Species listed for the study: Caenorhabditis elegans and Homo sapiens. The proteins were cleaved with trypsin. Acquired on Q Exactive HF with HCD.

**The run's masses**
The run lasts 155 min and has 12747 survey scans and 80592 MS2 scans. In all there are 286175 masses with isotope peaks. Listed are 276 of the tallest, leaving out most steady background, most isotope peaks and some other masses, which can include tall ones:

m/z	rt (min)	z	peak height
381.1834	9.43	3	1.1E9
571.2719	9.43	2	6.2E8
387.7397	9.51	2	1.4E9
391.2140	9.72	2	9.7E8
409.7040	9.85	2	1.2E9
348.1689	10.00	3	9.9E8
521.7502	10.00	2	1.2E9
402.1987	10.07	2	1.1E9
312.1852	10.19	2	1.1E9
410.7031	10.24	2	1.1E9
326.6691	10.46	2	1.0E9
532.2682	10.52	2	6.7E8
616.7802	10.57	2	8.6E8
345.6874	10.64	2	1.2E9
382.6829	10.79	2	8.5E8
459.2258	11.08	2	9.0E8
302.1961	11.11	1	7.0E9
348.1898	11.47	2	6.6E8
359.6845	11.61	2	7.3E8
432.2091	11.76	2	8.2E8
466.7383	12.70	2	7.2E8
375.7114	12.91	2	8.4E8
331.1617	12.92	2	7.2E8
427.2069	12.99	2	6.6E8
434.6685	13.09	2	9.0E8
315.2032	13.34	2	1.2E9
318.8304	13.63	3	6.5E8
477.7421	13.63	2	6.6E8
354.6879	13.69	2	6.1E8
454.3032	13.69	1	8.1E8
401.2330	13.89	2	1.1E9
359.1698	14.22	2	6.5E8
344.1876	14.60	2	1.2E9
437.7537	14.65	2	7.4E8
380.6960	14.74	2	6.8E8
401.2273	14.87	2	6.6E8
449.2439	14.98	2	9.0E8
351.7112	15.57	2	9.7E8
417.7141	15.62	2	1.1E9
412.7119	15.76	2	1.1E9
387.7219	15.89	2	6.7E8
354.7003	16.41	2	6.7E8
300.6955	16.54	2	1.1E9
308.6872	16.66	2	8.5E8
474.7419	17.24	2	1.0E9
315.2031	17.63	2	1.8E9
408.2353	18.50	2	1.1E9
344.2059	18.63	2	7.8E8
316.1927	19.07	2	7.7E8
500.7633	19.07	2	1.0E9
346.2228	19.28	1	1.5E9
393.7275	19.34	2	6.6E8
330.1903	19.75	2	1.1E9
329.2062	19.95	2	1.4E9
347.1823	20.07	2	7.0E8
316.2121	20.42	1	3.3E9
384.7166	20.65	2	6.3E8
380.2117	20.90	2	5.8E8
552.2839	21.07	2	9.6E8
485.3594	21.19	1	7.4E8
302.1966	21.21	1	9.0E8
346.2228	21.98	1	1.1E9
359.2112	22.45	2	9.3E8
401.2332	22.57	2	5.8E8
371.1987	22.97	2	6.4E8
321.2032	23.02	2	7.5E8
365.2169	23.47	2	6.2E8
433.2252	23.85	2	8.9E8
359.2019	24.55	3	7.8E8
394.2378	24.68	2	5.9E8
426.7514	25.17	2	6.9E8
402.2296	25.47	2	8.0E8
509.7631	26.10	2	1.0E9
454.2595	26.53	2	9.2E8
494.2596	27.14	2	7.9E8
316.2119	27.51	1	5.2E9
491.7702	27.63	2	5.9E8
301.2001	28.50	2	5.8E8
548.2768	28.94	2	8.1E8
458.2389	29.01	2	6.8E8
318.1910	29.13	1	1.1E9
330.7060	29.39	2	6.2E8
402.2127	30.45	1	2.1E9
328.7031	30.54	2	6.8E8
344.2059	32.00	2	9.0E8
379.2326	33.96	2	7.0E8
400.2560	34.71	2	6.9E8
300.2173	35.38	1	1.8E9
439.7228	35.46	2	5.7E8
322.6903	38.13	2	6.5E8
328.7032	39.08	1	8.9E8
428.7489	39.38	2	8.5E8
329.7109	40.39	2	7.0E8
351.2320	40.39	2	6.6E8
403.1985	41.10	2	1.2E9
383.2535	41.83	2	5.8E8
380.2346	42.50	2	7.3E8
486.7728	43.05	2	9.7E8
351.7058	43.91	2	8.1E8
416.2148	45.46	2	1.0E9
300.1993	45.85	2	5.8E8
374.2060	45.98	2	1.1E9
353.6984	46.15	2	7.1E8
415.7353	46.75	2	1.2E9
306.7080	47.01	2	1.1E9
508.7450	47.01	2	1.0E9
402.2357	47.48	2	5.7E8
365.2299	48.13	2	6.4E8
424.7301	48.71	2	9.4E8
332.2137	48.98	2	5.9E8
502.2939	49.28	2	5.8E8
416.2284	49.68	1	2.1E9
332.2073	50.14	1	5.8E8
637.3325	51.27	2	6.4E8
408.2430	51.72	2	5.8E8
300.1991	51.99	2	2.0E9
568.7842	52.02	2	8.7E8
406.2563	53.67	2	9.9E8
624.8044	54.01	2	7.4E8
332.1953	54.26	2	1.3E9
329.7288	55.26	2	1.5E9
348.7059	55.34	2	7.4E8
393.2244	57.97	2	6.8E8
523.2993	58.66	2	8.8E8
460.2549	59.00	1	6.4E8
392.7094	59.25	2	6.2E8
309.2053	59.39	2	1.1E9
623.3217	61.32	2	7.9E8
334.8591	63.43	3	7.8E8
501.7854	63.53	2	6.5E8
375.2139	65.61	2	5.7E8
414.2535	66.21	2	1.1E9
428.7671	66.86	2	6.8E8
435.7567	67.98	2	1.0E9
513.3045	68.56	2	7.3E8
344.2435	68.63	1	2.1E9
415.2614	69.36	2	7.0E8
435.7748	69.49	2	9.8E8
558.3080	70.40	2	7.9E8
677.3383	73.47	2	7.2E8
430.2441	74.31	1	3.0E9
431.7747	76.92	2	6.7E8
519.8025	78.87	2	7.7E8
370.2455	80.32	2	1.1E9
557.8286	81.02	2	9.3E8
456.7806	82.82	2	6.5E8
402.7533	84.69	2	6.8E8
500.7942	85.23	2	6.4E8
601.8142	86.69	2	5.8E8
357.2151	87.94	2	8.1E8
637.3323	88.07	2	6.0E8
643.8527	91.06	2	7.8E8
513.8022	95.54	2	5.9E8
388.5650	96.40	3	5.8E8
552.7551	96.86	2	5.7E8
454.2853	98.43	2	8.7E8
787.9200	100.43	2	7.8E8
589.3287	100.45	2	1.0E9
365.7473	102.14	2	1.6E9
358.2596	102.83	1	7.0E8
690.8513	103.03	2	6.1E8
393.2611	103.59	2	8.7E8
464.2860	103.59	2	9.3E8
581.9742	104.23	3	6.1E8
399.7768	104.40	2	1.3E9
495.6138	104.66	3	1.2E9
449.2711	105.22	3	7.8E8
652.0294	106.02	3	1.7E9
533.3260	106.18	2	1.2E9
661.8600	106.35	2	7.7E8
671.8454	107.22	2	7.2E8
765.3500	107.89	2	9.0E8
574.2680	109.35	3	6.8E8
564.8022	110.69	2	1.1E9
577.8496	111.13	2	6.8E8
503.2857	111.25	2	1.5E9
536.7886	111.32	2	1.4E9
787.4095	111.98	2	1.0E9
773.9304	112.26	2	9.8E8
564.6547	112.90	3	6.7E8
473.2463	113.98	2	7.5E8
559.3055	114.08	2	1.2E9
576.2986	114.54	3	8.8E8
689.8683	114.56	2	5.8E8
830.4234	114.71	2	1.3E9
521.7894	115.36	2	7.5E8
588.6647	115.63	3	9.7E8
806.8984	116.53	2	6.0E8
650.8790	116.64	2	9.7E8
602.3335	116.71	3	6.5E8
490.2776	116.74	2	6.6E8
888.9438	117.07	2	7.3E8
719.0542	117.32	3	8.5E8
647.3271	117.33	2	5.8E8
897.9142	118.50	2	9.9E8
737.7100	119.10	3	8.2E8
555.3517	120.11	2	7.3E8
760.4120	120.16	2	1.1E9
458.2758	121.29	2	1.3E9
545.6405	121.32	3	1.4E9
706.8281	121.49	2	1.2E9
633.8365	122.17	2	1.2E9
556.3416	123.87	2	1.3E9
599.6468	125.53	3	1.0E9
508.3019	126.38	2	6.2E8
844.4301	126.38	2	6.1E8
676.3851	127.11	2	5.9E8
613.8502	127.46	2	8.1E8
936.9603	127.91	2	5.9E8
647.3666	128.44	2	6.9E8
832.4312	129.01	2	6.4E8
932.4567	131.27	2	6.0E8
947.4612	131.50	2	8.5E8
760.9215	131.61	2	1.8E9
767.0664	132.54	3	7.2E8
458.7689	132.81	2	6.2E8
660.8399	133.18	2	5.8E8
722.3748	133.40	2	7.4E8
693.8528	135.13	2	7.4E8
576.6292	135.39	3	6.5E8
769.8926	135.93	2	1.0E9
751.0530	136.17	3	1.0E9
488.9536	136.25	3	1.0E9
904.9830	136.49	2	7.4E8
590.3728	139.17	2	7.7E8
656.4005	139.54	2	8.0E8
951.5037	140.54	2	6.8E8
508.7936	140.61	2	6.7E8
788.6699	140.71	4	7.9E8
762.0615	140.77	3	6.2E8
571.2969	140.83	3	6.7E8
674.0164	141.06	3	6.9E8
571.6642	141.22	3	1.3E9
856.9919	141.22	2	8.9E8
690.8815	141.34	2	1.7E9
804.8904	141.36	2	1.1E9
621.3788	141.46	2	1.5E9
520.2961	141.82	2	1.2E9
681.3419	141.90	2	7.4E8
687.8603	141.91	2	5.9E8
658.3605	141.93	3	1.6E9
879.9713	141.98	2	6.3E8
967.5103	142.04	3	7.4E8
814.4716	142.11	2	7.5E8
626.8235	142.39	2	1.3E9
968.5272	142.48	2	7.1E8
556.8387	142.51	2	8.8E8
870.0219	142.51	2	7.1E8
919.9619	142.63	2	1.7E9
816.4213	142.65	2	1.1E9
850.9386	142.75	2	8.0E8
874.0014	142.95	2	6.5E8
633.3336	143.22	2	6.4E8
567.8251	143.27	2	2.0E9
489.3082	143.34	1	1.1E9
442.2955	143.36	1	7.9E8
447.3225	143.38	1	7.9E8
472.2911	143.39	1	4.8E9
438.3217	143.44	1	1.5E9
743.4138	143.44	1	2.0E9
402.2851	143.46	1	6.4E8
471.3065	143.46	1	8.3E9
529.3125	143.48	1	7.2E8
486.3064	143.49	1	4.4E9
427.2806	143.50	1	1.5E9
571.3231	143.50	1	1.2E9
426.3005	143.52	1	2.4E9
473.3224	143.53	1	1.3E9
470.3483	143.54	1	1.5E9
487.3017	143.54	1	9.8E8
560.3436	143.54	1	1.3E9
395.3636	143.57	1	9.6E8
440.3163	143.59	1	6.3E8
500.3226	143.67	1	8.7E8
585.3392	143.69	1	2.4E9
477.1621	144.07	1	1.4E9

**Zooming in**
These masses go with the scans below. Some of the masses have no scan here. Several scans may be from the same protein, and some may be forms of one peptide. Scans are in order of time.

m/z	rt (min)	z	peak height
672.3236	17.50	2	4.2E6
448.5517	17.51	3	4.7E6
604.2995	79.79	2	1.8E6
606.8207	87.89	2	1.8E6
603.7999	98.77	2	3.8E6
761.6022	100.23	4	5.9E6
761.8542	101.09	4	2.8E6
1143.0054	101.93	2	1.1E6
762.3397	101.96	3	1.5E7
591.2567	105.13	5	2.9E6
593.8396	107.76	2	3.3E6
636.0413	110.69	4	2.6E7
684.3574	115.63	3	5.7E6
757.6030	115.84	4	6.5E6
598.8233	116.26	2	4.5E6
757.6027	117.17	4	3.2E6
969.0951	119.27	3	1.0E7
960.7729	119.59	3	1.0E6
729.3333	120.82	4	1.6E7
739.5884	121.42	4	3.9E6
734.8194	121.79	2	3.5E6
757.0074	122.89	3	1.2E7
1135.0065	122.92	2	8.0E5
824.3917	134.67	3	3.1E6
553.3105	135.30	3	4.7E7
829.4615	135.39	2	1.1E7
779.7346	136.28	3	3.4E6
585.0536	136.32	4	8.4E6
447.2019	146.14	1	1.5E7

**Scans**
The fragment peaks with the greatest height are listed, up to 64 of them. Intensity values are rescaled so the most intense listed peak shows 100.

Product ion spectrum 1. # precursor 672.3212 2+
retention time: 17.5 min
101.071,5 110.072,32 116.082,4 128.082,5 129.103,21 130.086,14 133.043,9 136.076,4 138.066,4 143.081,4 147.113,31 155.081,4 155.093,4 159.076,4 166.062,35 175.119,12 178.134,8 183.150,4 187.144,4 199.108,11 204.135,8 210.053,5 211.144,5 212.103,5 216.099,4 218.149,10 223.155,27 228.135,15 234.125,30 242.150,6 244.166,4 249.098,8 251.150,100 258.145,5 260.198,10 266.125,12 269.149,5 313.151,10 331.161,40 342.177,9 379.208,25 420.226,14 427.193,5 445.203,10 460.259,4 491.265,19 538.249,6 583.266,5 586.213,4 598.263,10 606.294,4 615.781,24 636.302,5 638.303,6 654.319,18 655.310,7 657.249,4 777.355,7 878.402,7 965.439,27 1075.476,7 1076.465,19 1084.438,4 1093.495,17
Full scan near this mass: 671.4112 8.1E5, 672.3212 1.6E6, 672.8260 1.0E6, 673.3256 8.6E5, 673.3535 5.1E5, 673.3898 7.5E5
Top candidate: LHQSTGNDAC(cam)IK - 0.99
Interpreted peaks:
101.071  Imm-Q
110.072  Imm-H
129.103  y1-H2O
130.086  y1-NH3
133.043  Imm-C(cam)
147.113  y1
159.076  int TG
216.099  int QS
223.155  a2
251.150  b2
260.198  y2
266.125  int HQ
379.208  b3
420.226  y3
427.193  b8++
491.265  y4
538.249  y10-H2O++
606.294  y5
615.781  y11++
777.355  y7
878.402  y8
965.439  y9
1075.476  y10-H2O
1076.465  y10-NH3
1084.438  b10
1093.495  y10

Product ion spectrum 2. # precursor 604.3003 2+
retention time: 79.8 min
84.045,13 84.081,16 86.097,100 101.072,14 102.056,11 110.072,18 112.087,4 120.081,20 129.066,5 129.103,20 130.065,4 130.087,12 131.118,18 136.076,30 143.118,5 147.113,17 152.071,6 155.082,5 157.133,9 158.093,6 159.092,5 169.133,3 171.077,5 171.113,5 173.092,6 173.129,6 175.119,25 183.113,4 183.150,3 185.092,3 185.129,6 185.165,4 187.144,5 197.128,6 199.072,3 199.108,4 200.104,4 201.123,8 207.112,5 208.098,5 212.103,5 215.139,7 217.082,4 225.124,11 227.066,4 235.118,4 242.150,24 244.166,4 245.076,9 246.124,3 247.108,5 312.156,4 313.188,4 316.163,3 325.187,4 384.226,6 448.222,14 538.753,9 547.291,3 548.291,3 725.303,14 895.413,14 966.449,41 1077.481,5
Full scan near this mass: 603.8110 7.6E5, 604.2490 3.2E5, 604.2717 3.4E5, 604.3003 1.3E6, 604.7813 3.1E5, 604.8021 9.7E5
Top candidate: IQAGIC(cam)N(deam)QFR - 0.35; else IQAGIC(cam)NQ(deam)FR - 0.20
Same sequence; the site is what is uncertain.
Interpreted peaks (top candidate):
84.045  Imm-Q-NH3
86.097  Imm-L/I
101.072  Imm-Q
112.087  Imm-R-NH3
120.081  Imm-F
129.066  int AG
143.118  int GI-CO
158.093  y1-NH3
171.113  int GI
175.119  y1
200.104  int QA
225.124  b2-NH3
242.150  b2
313.188  b3
725.303  y5
895.413  y7
966.449  y8
1077.481  y9-NH3

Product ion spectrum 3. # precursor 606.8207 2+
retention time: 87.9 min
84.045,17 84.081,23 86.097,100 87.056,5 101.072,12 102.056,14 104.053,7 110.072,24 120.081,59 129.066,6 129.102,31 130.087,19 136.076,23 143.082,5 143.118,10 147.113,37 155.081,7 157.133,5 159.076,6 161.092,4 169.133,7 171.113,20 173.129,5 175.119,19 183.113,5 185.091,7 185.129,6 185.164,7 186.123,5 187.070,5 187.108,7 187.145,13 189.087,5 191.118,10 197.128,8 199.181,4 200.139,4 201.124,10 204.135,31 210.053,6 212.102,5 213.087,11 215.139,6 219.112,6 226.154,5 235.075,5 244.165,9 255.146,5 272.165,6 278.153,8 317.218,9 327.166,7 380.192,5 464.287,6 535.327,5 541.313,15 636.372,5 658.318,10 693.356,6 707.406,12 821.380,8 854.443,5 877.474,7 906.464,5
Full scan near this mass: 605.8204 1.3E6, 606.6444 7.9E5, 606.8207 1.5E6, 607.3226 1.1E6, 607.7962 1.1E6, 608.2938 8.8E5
Top candidate: LGTSM(ox)ATAFLGK - 0.99
Interpreted peaks:
84.081  Imm-K-NH3
86.097  Imm-L/I
104.053  Imm-M
120.081  Imm-F
129.102  y1-H2O
130.087  y1-NH3
143.118  a2
147.113  y1
159.076  int GT
161.092  int TS-CO
171.113  b2
186.123  y2-H2O
187.108  y2-NH3
189.087  int TS
191.118  int AF-CO
204.135  y2
219.112  int AF
235.075  int SM(ox)
244.165  a3
317.218  y3
464.287  y4
535.327  y5
636.372  y6
707.406  y7
854.443  y8
877.474  y9-CH4SO

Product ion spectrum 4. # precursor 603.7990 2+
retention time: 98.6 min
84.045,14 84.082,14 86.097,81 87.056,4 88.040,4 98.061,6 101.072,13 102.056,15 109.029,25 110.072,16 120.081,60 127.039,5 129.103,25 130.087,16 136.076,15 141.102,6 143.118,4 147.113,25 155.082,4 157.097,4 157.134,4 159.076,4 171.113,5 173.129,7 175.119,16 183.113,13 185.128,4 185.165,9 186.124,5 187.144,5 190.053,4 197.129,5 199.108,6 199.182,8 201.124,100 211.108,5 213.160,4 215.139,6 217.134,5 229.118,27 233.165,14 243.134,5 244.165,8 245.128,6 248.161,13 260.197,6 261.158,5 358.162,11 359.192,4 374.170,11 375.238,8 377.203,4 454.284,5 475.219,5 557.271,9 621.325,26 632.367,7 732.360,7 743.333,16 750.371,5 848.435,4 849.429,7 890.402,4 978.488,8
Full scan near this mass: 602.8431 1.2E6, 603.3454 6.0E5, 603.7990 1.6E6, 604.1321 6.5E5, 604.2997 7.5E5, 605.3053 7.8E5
Top candidate: DIEVEPFETK - 0.99
Interpreted peaks:
84.045  Imm-E-H2O
84.082  Imm-K-NH3
86.097  Imm-L/I
88.040  a1
102.056  Imm-E
120.081  Imm-F
129.103  y1-H2O
130.087  y1-NH3
147.113  y1
201.124  a2
211.108  b2-H2O
215.139  int IE-CO
217.134  int PF-CO
229.118  b2
243.134  int IE
245.128  int PF
248.161  y2
358.162  b3
359.192  y3-H2O
374.170  int EPF
377.203  y3
475.219  int PFET
621.325  y5
732.360  y6-H2O
750.371  y6
849.429  y7
978.488  y8

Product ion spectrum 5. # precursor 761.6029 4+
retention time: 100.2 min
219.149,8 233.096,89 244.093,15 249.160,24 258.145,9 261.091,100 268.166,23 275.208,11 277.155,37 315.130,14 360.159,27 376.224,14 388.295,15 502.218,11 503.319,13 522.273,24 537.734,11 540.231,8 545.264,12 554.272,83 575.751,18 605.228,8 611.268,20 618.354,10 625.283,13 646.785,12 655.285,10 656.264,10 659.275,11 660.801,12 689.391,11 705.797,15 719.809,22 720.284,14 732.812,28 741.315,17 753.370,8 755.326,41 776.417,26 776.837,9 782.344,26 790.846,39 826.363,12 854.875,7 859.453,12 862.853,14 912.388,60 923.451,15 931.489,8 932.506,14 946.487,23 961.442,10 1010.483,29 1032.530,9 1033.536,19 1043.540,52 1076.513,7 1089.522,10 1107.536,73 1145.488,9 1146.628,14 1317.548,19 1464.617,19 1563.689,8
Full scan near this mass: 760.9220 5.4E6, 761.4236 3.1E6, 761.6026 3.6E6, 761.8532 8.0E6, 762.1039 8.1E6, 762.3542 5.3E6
Top candidate: unknown

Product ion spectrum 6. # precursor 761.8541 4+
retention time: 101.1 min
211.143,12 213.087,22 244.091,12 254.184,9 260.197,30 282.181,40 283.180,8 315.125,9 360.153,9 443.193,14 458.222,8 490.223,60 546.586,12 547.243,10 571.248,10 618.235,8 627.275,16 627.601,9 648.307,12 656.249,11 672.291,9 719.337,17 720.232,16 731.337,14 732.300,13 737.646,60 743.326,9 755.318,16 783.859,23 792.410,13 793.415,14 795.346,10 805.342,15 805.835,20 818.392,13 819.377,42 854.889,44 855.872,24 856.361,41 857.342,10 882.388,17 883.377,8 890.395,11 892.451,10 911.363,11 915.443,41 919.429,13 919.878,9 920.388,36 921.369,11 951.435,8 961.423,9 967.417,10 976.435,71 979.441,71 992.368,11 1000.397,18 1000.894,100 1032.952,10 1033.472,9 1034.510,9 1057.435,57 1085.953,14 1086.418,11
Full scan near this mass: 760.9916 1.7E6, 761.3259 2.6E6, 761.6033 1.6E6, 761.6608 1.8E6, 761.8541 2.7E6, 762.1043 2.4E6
Top candidate: KVC(cam)VFGDQ(deam)HHLDEAAAGDIPSM(ox)SADDLK picked at isotope +1 - 0.90
Interpreted peaks:
211.143  b2-NH3
244.091  int AGD
260.197  y2
458.222  y9-CH4SO++
490.223  y9++
546.586  b14+++
648.307  y6
719.337  b12++
783.859  b13++
795.346  y7
818.392  y8-CH4SO
819.377  b14++
854.889  b15++
882.388  y8
890.395  b16++
915.443  y9-CH4SO
961.423  y9-H2O
967.417  b18-H2O++
976.435  b18++
979.441  y9

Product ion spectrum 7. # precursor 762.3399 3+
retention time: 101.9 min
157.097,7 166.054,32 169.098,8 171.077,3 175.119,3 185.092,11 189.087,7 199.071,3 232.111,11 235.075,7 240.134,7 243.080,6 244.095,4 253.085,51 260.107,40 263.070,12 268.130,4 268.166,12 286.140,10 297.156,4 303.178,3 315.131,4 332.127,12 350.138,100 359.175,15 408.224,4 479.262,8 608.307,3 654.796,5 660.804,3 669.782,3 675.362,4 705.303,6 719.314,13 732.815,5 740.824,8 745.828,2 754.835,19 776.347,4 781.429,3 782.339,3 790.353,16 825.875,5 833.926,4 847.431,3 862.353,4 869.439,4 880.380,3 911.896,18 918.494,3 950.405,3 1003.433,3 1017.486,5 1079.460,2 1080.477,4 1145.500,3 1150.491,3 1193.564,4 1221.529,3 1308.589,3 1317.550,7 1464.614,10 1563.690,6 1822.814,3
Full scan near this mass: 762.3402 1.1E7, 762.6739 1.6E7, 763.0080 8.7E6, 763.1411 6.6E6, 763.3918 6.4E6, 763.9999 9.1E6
Top candidate: VC(cam)VFGDQHHLDEAAAGDIPSM(ox) - 0.99
Interpreted peaks:
157.097  int PS-CO
166.054  y1
185.092  int PS
189.087  y2-CH4SO
232.111  a2
235.075  y2-H2O
244.095  int DQ
253.085  y2
260.107  b2
286.140  y3-CH4SO
315.131  int AAGD
332.127  y3-H2O
350.138  y3
359.175  b3
654.796  b11++
719.314  b12++
745.828  b13-H2O++
754.835  b13++
790.353  b14++
825.875  b15++
911.896  b17++
1080.477  b9
1193.564  b10
1308.589  b11

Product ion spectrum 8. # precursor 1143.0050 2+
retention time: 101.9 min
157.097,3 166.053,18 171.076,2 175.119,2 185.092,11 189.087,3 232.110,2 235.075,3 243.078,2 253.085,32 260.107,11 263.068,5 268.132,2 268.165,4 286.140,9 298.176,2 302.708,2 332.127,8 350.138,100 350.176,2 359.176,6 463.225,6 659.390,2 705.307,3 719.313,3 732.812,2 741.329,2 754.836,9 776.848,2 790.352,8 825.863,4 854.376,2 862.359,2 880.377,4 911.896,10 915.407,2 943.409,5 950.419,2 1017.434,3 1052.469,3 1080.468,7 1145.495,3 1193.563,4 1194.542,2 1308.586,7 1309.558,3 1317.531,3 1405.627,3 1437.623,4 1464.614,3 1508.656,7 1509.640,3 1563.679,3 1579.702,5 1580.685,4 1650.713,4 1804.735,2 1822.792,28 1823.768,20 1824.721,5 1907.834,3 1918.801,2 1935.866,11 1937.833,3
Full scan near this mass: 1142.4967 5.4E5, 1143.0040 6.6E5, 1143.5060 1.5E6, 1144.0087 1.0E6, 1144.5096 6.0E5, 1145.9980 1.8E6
The same neutral mass as scan 7, at another charge and at about the same time. The peaks in common include scan 7's b12++, b13++, b14++, b15++, b17++, y1, y2 and y3.
Top candidate: VC(cam)VFGDQHHLDEAAAGDIPSM(ox) - 0.99
Interpreted peaks:
157.097  int PS-CO
166.053  y1
185.092  int PS
189.087  y2-CH4SO
232.110  a2
235.075  y2-H2O
253.085  y2
260.107  b2
286.140  y3-CH4SO
298.176  int IPS
332.127  y3-H2O
350.138  y3
359.176  b3
463.225  y4
719.313  b12++
754.836  b13++
790.352  b14++
825.863  b15++
854.376  b16++
911.896  b17++
943.409  b8
1052.469  a9
1080.468  b9
1193.563  b10
1308.586  b11
1437.623  b12
1508.656  b13
1579.702  b14
1822.792  b17
1935.866  b18

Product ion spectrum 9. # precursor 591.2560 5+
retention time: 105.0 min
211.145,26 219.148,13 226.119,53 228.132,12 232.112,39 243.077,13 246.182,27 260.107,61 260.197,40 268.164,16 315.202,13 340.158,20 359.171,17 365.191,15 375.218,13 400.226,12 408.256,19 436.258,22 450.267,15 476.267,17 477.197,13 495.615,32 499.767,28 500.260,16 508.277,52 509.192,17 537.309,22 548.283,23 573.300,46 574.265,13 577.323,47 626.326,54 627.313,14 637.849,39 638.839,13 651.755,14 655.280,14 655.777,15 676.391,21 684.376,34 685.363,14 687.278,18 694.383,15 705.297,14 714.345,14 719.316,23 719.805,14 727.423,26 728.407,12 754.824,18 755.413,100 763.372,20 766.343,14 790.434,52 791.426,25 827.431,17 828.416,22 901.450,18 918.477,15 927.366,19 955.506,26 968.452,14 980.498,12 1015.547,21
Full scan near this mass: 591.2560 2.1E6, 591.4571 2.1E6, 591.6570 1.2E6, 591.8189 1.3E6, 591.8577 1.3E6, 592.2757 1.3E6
Top candidate: VC(cam)VFGDQHHLDEAAAGDIPSM(ox)SADDLK and a calcium ion in place of two protons (+37.947 Da), position not fixed by the fragments - 0.35
Interpreted peaks:
232.112  a2
260.107  b2
260.197  y2
359.171  b3
375.218  y3
477.197  y9-CH4SO++
509.192  y9++
651.755  y12++
655.280  y13-CH4SO++
655.777  y13-CH4SO++ isotope
687.278  y13++
719.316  b12++
754.824  b13++
968.452  b18++

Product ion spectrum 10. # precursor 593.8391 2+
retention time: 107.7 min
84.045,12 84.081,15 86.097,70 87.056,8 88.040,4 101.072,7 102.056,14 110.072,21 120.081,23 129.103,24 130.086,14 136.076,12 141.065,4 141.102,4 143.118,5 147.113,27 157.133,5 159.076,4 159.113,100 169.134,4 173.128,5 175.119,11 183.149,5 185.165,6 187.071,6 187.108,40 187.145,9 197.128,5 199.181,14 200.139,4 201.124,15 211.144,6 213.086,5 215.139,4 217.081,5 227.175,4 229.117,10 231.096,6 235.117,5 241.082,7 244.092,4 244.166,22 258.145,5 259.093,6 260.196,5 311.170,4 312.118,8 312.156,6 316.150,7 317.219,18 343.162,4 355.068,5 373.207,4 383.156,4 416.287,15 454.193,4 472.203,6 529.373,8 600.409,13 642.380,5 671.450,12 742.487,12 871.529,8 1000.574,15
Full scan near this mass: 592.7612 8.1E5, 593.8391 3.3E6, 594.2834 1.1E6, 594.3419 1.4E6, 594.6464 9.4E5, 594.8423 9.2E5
Top candidate: SVEEAAAIVGLK - 0.99
Interpreted peaks:
84.045  Imm-E-H2O
84.081  Imm-K-NH3
86.097  Imm-L/I
102.056  Imm-E
129.103  y1-H2O
130.086  y1-NH3
147.113  y1
159.113  a2
187.108  b2
201.124  int VE-CO
229.117  int VE
231.096  int EE-CO
241.082  int EE-H2O
259.093  int EE
260.196  y2
316.150  b3
317.219  y3
343.162  int EAAA
416.287  y4
529.373  y5
600.409  y6
671.450  y7
742.487  y8
871.529  y9
1000.574  y10

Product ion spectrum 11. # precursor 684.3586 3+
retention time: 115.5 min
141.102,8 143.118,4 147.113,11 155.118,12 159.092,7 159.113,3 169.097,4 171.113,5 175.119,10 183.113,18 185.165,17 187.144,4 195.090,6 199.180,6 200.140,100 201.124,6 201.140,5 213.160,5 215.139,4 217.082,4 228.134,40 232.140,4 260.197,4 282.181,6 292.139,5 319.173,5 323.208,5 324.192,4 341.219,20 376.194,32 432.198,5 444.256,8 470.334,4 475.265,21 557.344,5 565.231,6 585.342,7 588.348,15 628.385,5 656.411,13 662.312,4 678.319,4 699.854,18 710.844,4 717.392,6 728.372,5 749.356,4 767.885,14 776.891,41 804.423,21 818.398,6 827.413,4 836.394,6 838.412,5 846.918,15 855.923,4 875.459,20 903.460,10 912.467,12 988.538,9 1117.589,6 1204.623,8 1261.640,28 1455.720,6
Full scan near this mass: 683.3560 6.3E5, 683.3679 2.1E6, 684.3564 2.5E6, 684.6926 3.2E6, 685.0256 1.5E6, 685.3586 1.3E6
Top candidate: NLLGTPGHGSEIASELVGSGR - 0.99
Interpreted peaks:
143.118  int LG-CO
171.113  int LG
175.119  y1
185.165  int LV-CO
195.090  int GH
200.140  a2
213.160  int LV
217.082  int SE
228.134  b2
232.140  y2
292.139  int PGH
319.173  y3
323.208  b3-H2O
324.192  b3-NH3
341.219  b3
376.194  y4
475.265  y5
588.348  y6
699.854  y14++
717.392  y7
767.885  y16-H2O++
776.891  y16++
804.423  y8
827.413  y17++
846.918  y18-H2O++
855.923  y18++
875.459  y9
903.460  y19-H2O++
912.467  y19++
988.538  y10
1117.589  y11
1204.623  y12
1261.640  y13
1455.720  y15

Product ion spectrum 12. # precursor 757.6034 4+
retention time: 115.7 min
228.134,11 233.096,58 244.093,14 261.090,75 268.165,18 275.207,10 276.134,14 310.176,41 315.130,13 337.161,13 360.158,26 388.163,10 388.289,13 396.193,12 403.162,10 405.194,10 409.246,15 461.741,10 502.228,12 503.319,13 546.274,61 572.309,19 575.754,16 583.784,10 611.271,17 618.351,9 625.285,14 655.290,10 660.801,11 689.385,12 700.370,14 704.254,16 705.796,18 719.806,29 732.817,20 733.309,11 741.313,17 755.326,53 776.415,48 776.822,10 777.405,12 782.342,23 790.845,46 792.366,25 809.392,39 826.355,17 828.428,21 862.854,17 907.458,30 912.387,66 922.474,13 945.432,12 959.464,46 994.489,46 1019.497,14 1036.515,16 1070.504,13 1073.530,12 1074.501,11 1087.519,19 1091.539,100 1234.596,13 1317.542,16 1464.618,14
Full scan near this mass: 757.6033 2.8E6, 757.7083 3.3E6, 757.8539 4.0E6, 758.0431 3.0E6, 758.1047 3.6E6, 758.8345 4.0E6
Top candidate: no reliable match

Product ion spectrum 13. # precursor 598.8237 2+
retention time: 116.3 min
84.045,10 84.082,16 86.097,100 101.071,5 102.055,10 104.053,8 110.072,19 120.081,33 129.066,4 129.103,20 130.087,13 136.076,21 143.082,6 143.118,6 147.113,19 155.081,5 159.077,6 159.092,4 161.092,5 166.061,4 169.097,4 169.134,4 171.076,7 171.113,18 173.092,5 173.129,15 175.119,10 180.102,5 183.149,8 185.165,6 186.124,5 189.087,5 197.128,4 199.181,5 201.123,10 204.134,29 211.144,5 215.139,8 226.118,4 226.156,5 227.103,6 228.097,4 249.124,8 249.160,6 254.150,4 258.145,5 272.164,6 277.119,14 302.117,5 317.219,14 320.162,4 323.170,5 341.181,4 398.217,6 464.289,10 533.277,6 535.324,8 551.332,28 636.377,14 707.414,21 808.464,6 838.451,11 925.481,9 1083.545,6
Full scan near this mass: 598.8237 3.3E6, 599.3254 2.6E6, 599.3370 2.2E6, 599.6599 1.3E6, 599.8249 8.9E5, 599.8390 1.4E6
Relative to scan 3, this peptide measures about 15.99 Da lighter. The peaks in common include scan 3's b2, y1, y2, y3, y4, y5, y6 and y7. Moved by the same mass: scan 3's y8 to 838.451.
Top candidate: LGTSMATAFLGK - 0.99
Interpreted peaks:
84.082  Imm-K-NH3
86.097  Imm-L/I
104.053  Imm-M
120.081  Imm-F
129.103  y1-H2O
130.087  y1-NH3
143.118  a2
147.113  y1
155.081  int AT-H2O
159.077  int GT
161.092  int TS-CO
171.076  int TS-H2O
171.113  b2
173.092  int AT
186.124  y2-H2O
189.087  int TS
204.134  y2
254.150  b3-H2O
272.164  b3
317.219  y3
320.162  int TAF
341.181  b4-H2O
464.289  y4
533.277  y11-H2O++
535.324  y5
636.377  y6
707.414  y7
838.451  y8
925.481  y9
1083.545  y11

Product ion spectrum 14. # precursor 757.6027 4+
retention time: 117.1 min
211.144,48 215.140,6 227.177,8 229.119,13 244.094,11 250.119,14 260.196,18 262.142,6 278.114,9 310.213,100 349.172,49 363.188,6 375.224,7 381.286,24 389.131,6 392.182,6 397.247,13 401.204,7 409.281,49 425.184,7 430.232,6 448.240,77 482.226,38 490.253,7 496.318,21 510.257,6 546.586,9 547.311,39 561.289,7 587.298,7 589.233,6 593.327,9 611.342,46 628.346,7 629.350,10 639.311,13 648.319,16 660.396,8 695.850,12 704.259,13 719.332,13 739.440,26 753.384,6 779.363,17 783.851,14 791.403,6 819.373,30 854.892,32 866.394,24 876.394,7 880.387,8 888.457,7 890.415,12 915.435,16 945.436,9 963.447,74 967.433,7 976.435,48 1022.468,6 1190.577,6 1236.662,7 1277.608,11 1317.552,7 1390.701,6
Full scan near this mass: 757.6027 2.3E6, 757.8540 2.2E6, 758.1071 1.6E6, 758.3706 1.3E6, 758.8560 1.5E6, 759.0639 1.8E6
Top candidate: KVC(cam)VFGDQ(deam)HHLDEAAAGDIPSMSADDLK - 0.85
Interpreted peaks:
211.144  b2-NH3
244.094  int AGD
260.196  y2
375.224  y3
389.131  int SADD
425.184  y8-NH3++
482.226  y9++
490.253  y4
546.586  b14+++
561.289  y5
589.233  int PSMSAD
648.319  y6
719.332  b12++
779.363  y7
783.851  b13++
819.373  b14++
854.892  b15++
866.394  y8
890.415  b16++
945.436  y9-H2O
963.447  y9
967.433  b18-H2O++
976.435  b18++

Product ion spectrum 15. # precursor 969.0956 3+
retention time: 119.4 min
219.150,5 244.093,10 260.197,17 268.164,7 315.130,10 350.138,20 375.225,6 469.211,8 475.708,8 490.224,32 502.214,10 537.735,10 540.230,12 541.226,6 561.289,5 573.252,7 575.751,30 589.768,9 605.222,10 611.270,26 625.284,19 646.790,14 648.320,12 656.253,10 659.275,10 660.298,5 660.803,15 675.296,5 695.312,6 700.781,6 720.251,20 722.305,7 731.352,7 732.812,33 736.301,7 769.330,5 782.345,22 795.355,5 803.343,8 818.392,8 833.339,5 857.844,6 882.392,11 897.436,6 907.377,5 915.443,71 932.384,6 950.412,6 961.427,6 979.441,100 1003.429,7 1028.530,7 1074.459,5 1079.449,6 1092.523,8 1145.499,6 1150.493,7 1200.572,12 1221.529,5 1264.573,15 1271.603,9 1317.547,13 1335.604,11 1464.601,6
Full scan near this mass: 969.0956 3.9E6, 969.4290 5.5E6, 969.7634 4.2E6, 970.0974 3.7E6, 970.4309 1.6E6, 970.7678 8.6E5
Top candidate: VC(triox)VFGDQHHLDEAAAGDIPSM(ox)SADDLK - 0.40
Interpreted peaks:
244.093  int AGD
260.197  y2
315.130  int AAGD
350.138  b3
375.225  y3
490.224  y9++
561.289  y5
605.222  int PSM(ox)SAD
648.320  y6
695.312  y14-NH3++
731.352  y7-CH4SO
795.355  y7
818.392  y8-CH4SO
882.392  y8
907.377  b17++
915.443  y9-CH4SO
961.427  y9-H2O
979.441  y9
1028.530  y10-CH4SO
1092.523  y10
1200.572  y12-CH4SO
1264.573  y12
1335.604  y13

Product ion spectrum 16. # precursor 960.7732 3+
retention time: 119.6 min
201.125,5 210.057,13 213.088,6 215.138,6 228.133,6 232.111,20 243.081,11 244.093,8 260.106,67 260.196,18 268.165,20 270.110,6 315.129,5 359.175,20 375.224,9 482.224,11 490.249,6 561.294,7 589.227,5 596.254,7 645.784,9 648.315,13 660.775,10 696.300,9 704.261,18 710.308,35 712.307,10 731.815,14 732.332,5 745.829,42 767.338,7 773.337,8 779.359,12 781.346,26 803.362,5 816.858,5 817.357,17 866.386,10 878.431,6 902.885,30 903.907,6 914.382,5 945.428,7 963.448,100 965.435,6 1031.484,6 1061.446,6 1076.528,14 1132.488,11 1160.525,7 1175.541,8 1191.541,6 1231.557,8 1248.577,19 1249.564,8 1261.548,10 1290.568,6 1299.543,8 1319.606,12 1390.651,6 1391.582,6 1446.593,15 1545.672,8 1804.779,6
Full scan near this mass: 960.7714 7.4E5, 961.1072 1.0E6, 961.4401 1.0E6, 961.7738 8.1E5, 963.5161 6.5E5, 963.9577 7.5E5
Compared with scan 14, the neutral mass is about 147.08 Da lighter. The peaks in common include that scan's y3, y4, y5, y6, y7, y8, y9 and y9++. Shifted by that mass, divided by the ion's charge: that scan's b12++ to 645.784 (b11++ here), b13++ to 710.308 (b12++ here), b14++ to 745.829 (b13++ here), b15++ to 781.346 (b14++ here), b16++ to 816.858 (b15++ here).
Top candidate: VC(cam)VFGD(-h2o)QHHLDEAAAGDIPSMSADDLK - 0.70; else VC(cam)VFGDQHHLD(-h2o)EAAAGDIPSMSADDLK - 0.10
Same sequence; the site is what is uncertain.
Interpreted peaks (top candidate):
232.111  a2
244.093  int AGD
260.106  b2
260.196  y2
315.129  int AAGD
359.175  b3
375.224  y3
482.224  y9++
490.249  y4
561.294  y5
589.227  int PSMSAD
645.784  b11++
648.315  y6
710.308  b12++
745.829  b13++
779.359  y7
781.346  b14++
816.858  b15++
866.386  y8
902.885  b17++
945.428  y9-H2O
963.448  y9
1076.528  y10
1160.525  b22++
1175.541  b10
1191.541  y11
1231.557  y12-NH3
1248.577  y12
1261.548  y24++
1290.568  b11
1319.606  y13
1390.651  y14
1804.779  b17

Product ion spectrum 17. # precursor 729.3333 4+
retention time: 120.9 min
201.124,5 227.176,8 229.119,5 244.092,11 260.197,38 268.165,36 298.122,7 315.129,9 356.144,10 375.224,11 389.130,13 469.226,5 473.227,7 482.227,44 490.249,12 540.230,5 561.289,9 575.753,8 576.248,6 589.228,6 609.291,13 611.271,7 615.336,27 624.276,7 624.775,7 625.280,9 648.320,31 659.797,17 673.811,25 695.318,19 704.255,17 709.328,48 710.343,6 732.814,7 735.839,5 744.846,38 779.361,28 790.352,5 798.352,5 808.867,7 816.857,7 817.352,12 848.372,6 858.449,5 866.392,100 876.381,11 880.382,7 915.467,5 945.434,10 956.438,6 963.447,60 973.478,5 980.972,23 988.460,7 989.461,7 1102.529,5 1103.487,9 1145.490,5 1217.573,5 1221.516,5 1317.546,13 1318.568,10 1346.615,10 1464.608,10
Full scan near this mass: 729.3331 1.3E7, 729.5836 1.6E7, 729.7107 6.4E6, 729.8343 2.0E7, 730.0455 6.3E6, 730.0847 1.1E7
Top candidate: VC(cam)VFGDQHH(ox)LDEAAAGDIPSMSADDLK - 0.15; else VC(cam)VFGDQH(ox)HLDEAAAGDIPSMSADDLK - 0.15
Same sequence; the site is what is uncertain.
Interpreted peaks (top candidate):
244.092  int AGD
260.197  y2
315.129  int AAGD
375.224  y3
389.130  int SADD
473.227  y4-NH3
482.227  y9++
490.249  y4
561.289  y5
589.228  int PSMSAD
648.320  y6
779.361  y7
798.352  b14++
866.392  y8
945.434  y9-H2O
963.447  y9

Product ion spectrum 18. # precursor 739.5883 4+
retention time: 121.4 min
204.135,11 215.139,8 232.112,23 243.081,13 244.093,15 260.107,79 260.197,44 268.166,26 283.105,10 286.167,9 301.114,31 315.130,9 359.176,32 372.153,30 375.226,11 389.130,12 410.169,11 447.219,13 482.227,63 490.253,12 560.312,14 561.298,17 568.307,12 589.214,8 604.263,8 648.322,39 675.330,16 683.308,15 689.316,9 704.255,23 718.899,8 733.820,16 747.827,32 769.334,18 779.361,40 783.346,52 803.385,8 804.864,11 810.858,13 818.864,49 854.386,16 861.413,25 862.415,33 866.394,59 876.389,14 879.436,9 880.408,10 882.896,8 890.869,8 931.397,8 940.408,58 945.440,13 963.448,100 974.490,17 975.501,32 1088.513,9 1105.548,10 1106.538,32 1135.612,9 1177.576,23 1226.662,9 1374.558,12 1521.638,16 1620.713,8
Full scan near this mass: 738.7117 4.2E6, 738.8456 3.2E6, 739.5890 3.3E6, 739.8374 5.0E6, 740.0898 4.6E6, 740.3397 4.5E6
Top candidate: VC(cam)VFGDQHH(cam)LDEAAAGDIPSMSADDLK - 0.35; else VC(cam)VFGDQH(cam)HLDEAAAGDIPSMSADDLK - 0.35
Same sequence; the site is what is uncertain.
Interpreted peaks (top candidate):
232.112  a2
244.093  int DQ
260.107  b2
260.197  y2
301.114  int GDQ
315.130  int AAGD
359.176  b3
375.226  y3
389.130  int SADD
482.227  y9++
490.253  y4
648.322  y6
683.308  b11++
747.827  b12++
779.361  y7
783.346  b13++
818.864  b14++
854.386  b15++
866.394  y8
882.896  b16++
931.397  b17-H2O++
940.408  b17++
945.440  y9-H2O
963.448  y9

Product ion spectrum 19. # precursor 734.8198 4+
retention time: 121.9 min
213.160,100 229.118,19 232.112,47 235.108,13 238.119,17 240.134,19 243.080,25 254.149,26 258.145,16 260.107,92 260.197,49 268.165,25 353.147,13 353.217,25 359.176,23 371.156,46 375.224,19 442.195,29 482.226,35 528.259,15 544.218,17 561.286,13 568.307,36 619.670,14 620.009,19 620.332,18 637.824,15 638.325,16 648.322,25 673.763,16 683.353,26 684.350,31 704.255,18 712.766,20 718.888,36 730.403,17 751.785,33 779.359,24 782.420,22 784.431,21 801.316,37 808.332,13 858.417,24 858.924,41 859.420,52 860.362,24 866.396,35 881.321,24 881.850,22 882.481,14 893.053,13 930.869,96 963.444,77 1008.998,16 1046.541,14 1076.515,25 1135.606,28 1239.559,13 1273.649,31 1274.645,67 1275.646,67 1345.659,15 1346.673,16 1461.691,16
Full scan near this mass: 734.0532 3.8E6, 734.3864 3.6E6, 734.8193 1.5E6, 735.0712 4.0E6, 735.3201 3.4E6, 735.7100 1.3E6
Top candidate: VC(cam)VFGDQHHLDEAAAGDIPSMSADDLK with a calcium ion in place of two protons (+37.947 Da) (unlocalised) - 0.40
Interpreted peaks:
232.112  a2
260.107  b2
260.197  y2
359.176  b3
375.224  y3
482.226  y9++
561.286  y5
648.322  y6
673.763  b11++
779.359  y7
866.396  y8
893.053  y25+++
930.869  b17++
963.444  y9
1076.515  y10
1461.691  y15

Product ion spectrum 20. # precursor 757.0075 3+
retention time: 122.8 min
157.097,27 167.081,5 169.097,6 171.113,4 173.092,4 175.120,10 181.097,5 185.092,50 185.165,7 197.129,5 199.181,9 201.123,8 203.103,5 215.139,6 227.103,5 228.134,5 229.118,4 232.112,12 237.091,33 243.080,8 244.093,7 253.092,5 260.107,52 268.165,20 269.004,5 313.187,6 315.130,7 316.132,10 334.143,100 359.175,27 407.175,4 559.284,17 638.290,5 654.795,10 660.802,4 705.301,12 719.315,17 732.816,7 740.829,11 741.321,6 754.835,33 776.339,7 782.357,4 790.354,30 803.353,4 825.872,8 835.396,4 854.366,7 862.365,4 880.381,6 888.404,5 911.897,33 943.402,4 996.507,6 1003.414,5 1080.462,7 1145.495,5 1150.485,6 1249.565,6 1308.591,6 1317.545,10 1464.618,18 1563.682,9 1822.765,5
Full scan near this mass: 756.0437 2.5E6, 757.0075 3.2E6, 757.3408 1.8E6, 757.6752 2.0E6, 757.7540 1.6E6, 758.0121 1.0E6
Compared with scan 8, this peptide measures about 15.99 Da lighter. Recurring here: that scan's b8, b9, b11, b12++, b13++, b14++, b15++ and b17++. Moved by the same mass: scan 8's y2 to 237.091, y3 to 334.143.
Top candidate: VC(cam)VFGDQHHLDEAAAGDIPSM - 0.99
Interpreted peaks:
157.097  int PS-CO
167.081  int PS-H2O
185.092  int PS
201.123  int LD-CO
229.118  int LD
232.112  a2
237.091  y2
244.093  int DQ
260.107  b2
315.130  int AAGD
316.132  y3-H2O
334.143  y3
359.175  b3
407.175  int C(cam)VF
654.795  b11++
719.315  b12++
754.835  b13++
790.354  b14++
825.872  b15++
911.897  b17++
943.402  b8
1080.462  b9
1308.591  b11

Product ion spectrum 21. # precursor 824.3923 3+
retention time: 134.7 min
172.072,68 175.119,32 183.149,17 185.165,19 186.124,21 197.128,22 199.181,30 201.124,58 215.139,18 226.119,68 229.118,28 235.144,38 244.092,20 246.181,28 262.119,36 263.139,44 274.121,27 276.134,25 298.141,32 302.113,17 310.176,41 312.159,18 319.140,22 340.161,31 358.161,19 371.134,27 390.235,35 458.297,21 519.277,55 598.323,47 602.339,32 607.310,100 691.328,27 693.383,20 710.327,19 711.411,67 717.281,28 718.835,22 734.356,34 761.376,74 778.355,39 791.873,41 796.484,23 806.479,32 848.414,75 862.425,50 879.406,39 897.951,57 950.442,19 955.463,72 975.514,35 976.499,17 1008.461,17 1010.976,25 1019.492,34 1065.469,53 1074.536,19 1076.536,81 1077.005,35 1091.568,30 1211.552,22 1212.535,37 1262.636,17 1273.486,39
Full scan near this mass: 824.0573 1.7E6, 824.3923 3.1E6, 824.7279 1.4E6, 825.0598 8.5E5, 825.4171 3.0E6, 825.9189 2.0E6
Top candidate: GNFNQDVIDRVFGETSGDEGSVK picked at isotope +1 - 0.95
Interpreted peaks:
172.072  b2
246.181  y2
302.113  b3-NH3
319.140  b3
390.235  y4
519.277  y5
691.328  y7
734.356  y14++
778.355  y8
791.873  y15++
848.414  y16++
879.406  y9
897.951  y17++
955.463  y18++
1010.976  y19-NH3++
1019.492  y19++
1065.469  y11
1212.535  y12

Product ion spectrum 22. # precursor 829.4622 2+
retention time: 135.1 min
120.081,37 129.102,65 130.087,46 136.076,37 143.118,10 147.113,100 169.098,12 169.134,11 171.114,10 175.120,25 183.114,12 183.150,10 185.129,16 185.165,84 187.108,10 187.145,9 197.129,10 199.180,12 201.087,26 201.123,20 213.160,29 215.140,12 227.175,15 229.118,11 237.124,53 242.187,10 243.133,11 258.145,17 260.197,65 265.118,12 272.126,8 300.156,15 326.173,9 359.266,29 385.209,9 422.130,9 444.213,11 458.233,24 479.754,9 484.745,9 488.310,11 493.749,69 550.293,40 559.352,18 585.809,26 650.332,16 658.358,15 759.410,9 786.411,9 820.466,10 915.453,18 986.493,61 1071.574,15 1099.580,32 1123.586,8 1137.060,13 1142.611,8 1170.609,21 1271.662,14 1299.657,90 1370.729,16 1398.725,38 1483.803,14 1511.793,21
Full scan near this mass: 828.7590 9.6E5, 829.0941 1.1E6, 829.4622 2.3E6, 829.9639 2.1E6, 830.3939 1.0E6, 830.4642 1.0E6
Top candidate: VSRESLNEAIAEVLK - 0.99
Interpreted peaks:
129.102  y1-H2O
130.087  y1-NH3
147.113  y1
169.098  b2-H2O
183.114  int SL-H2O
185.129  int AI
185.165  int VL-CO
187.108  b2
201.087  int EA
201.123  int SL
213.160  int VL
229.118  int EV
242.187  y2-H2O
260.197  y2
300.156  int AEV
359.266  y3
385.209  int EAIA
444.213  int ESLN
458.233  b8++
484.745  b9-H2O++
488.310  y4
493.749  b9++
550.293  b10++
585.809  b11++
650.332  b12++
658.358  y12++
786.411  b7
915.453  b8
986.493  b9
1071.574  a10
1099.580  b10
1142.611  a11
1170.609  b11
1271.662  a12
1299.657  b12
1370.729  a13
1398.725  b13

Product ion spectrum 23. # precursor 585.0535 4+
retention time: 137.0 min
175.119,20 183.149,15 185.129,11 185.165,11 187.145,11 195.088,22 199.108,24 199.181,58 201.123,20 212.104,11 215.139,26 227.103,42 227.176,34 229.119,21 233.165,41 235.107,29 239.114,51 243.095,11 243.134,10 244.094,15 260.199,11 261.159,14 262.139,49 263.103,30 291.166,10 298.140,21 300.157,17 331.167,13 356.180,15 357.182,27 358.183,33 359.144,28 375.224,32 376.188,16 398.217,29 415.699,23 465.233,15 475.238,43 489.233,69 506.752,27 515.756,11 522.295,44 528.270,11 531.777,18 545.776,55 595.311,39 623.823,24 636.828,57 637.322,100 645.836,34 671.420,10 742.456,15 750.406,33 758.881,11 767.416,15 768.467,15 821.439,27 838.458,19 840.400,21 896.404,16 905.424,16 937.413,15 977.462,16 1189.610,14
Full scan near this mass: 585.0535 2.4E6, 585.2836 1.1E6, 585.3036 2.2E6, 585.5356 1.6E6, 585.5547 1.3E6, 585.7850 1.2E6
Top candidate: FIHAENQHLVTPEALDFLDK - 0.99
Interpreted peaks:
185.129  int AL
199.108  int TP
201.123  int VT
227.103  int PE
229.119  int LD
233.165  a2
235.107  int DF-CO
244.094  int EN
261.159  b2
262.139  y2
263.103  int DF
298.140  int PEA
300.157  int ALD
375.224  y3
376.188  int LDF
398.217  b3
489.233  b8++
515.756  y9-NH3++
522.295  y4
545.776  b9++
595.311  b10++
636.828  b11-H2O++
637.322  y5
645.836  b11++
750.406  y6
758.881  b13++
821.439  y7
840.400  b7
977.462  b8
1189.610  b10

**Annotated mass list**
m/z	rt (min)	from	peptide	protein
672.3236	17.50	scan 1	LHQSTGNDAC(cam)IK	wago-1
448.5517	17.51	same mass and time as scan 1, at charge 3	LHQSTGNDAC(cam)IK	wago-1
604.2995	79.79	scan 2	IQAGIC(cam)N(deam)QFR (only a guess)	dars-1, if the peptide is right
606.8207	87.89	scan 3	LGTSM(ox)ATAFLGK	sucl-1
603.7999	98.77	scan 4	DIEVEPFETK	egc-2
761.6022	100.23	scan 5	no label	-
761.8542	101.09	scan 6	KVC(cam)VFGDQ(deam)HHLDEAAAGDIPSM(ox)SADDLK picked at isotope +1	rpl-10a
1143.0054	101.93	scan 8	VC(cam)VFGDQHHLDEAAAGDIPSM(ox)	rpl-10a
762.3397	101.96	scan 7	VC(cam)VFGDQHHLDEAAAGDIPSM(ox)	rpl-10a
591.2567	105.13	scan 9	VC(cam)VFGDQHHLDEAAAGDIPSM(ox)SADDLK + a calcium ion in place of two protons (+37.947 Da) (site open) (only a guess)	rpl-10a, if the peptide is right
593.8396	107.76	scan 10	SVEEAAAIVGLK	C29E4.12
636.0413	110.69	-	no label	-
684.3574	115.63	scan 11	NLLGTPGHGSEIASELVGSGR	acdh-13
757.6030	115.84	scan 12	no label	-
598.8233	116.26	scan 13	LGTSMATAFLGK	sucl-1
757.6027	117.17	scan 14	KVC(cam)VFGDQ(deam)HHLDEAAAGDIPSMSADDLK	rpl-10a
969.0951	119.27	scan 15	VC(triox)VFGDQHHLDEAAAGDIPSM(ox)SADDLK (only a guess)	rpl-10a, if the peptide is right
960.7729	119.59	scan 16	VC(cam)VFGD(-h2o)QHHLDEAAAGDIPSMSADDLK (uncertain)	rpl-10a, if the peptide is right
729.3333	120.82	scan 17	VC(cam)VFGDQHH(ox)LDEAAAGDIPSMSADDLK (only a guess)	rpl-10a, if the peptide is right
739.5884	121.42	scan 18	VC(cam)VFGDQHH(cam)LDEAAAGDIPSMSADDLK (only a guess)	rpl-10a, if the peptide is right
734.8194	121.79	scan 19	VC(cam)VFGDQHHLDEAAAGDIPSMSADDLK with a calcium ion in place of two protons (+37.947 Da); the site is not settled (only a guess)	rpl-10a, if the peptide is right
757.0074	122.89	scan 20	VC(cam)VFGDQHHLDEAAAGDIPSM	rpl-10a
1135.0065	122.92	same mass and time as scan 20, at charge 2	VC(cam)VFGDQHHLDEAAAGDIPSM	rpl-10a
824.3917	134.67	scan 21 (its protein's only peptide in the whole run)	GNFNQDVIDRVFGETSGDEGSVK picked at isotope +1	algn-13 (rests on one peptide)
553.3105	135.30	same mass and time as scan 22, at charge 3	VSRESLNEAIAEVLK	rpl-10a
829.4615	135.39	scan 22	VSRESLNEAIAEVLK	rpl-10a
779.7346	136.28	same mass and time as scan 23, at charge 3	FIHAENQHLVTPEALDFLDK	kin-3
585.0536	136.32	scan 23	FIHAENQHLVTPEALDFLDK	kin-3
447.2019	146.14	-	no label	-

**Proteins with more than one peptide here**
- Scans 6, 7, 8, 14, 20 and 22: 3 peptides of Large ribosomal subunit protein uL1 (rpl-10a, Q9N4I4). These scans cover residues 4-18 and 63-90 of its 216 residues. Scans 9, 15, 16, 17, 18 and 19 may belong here too.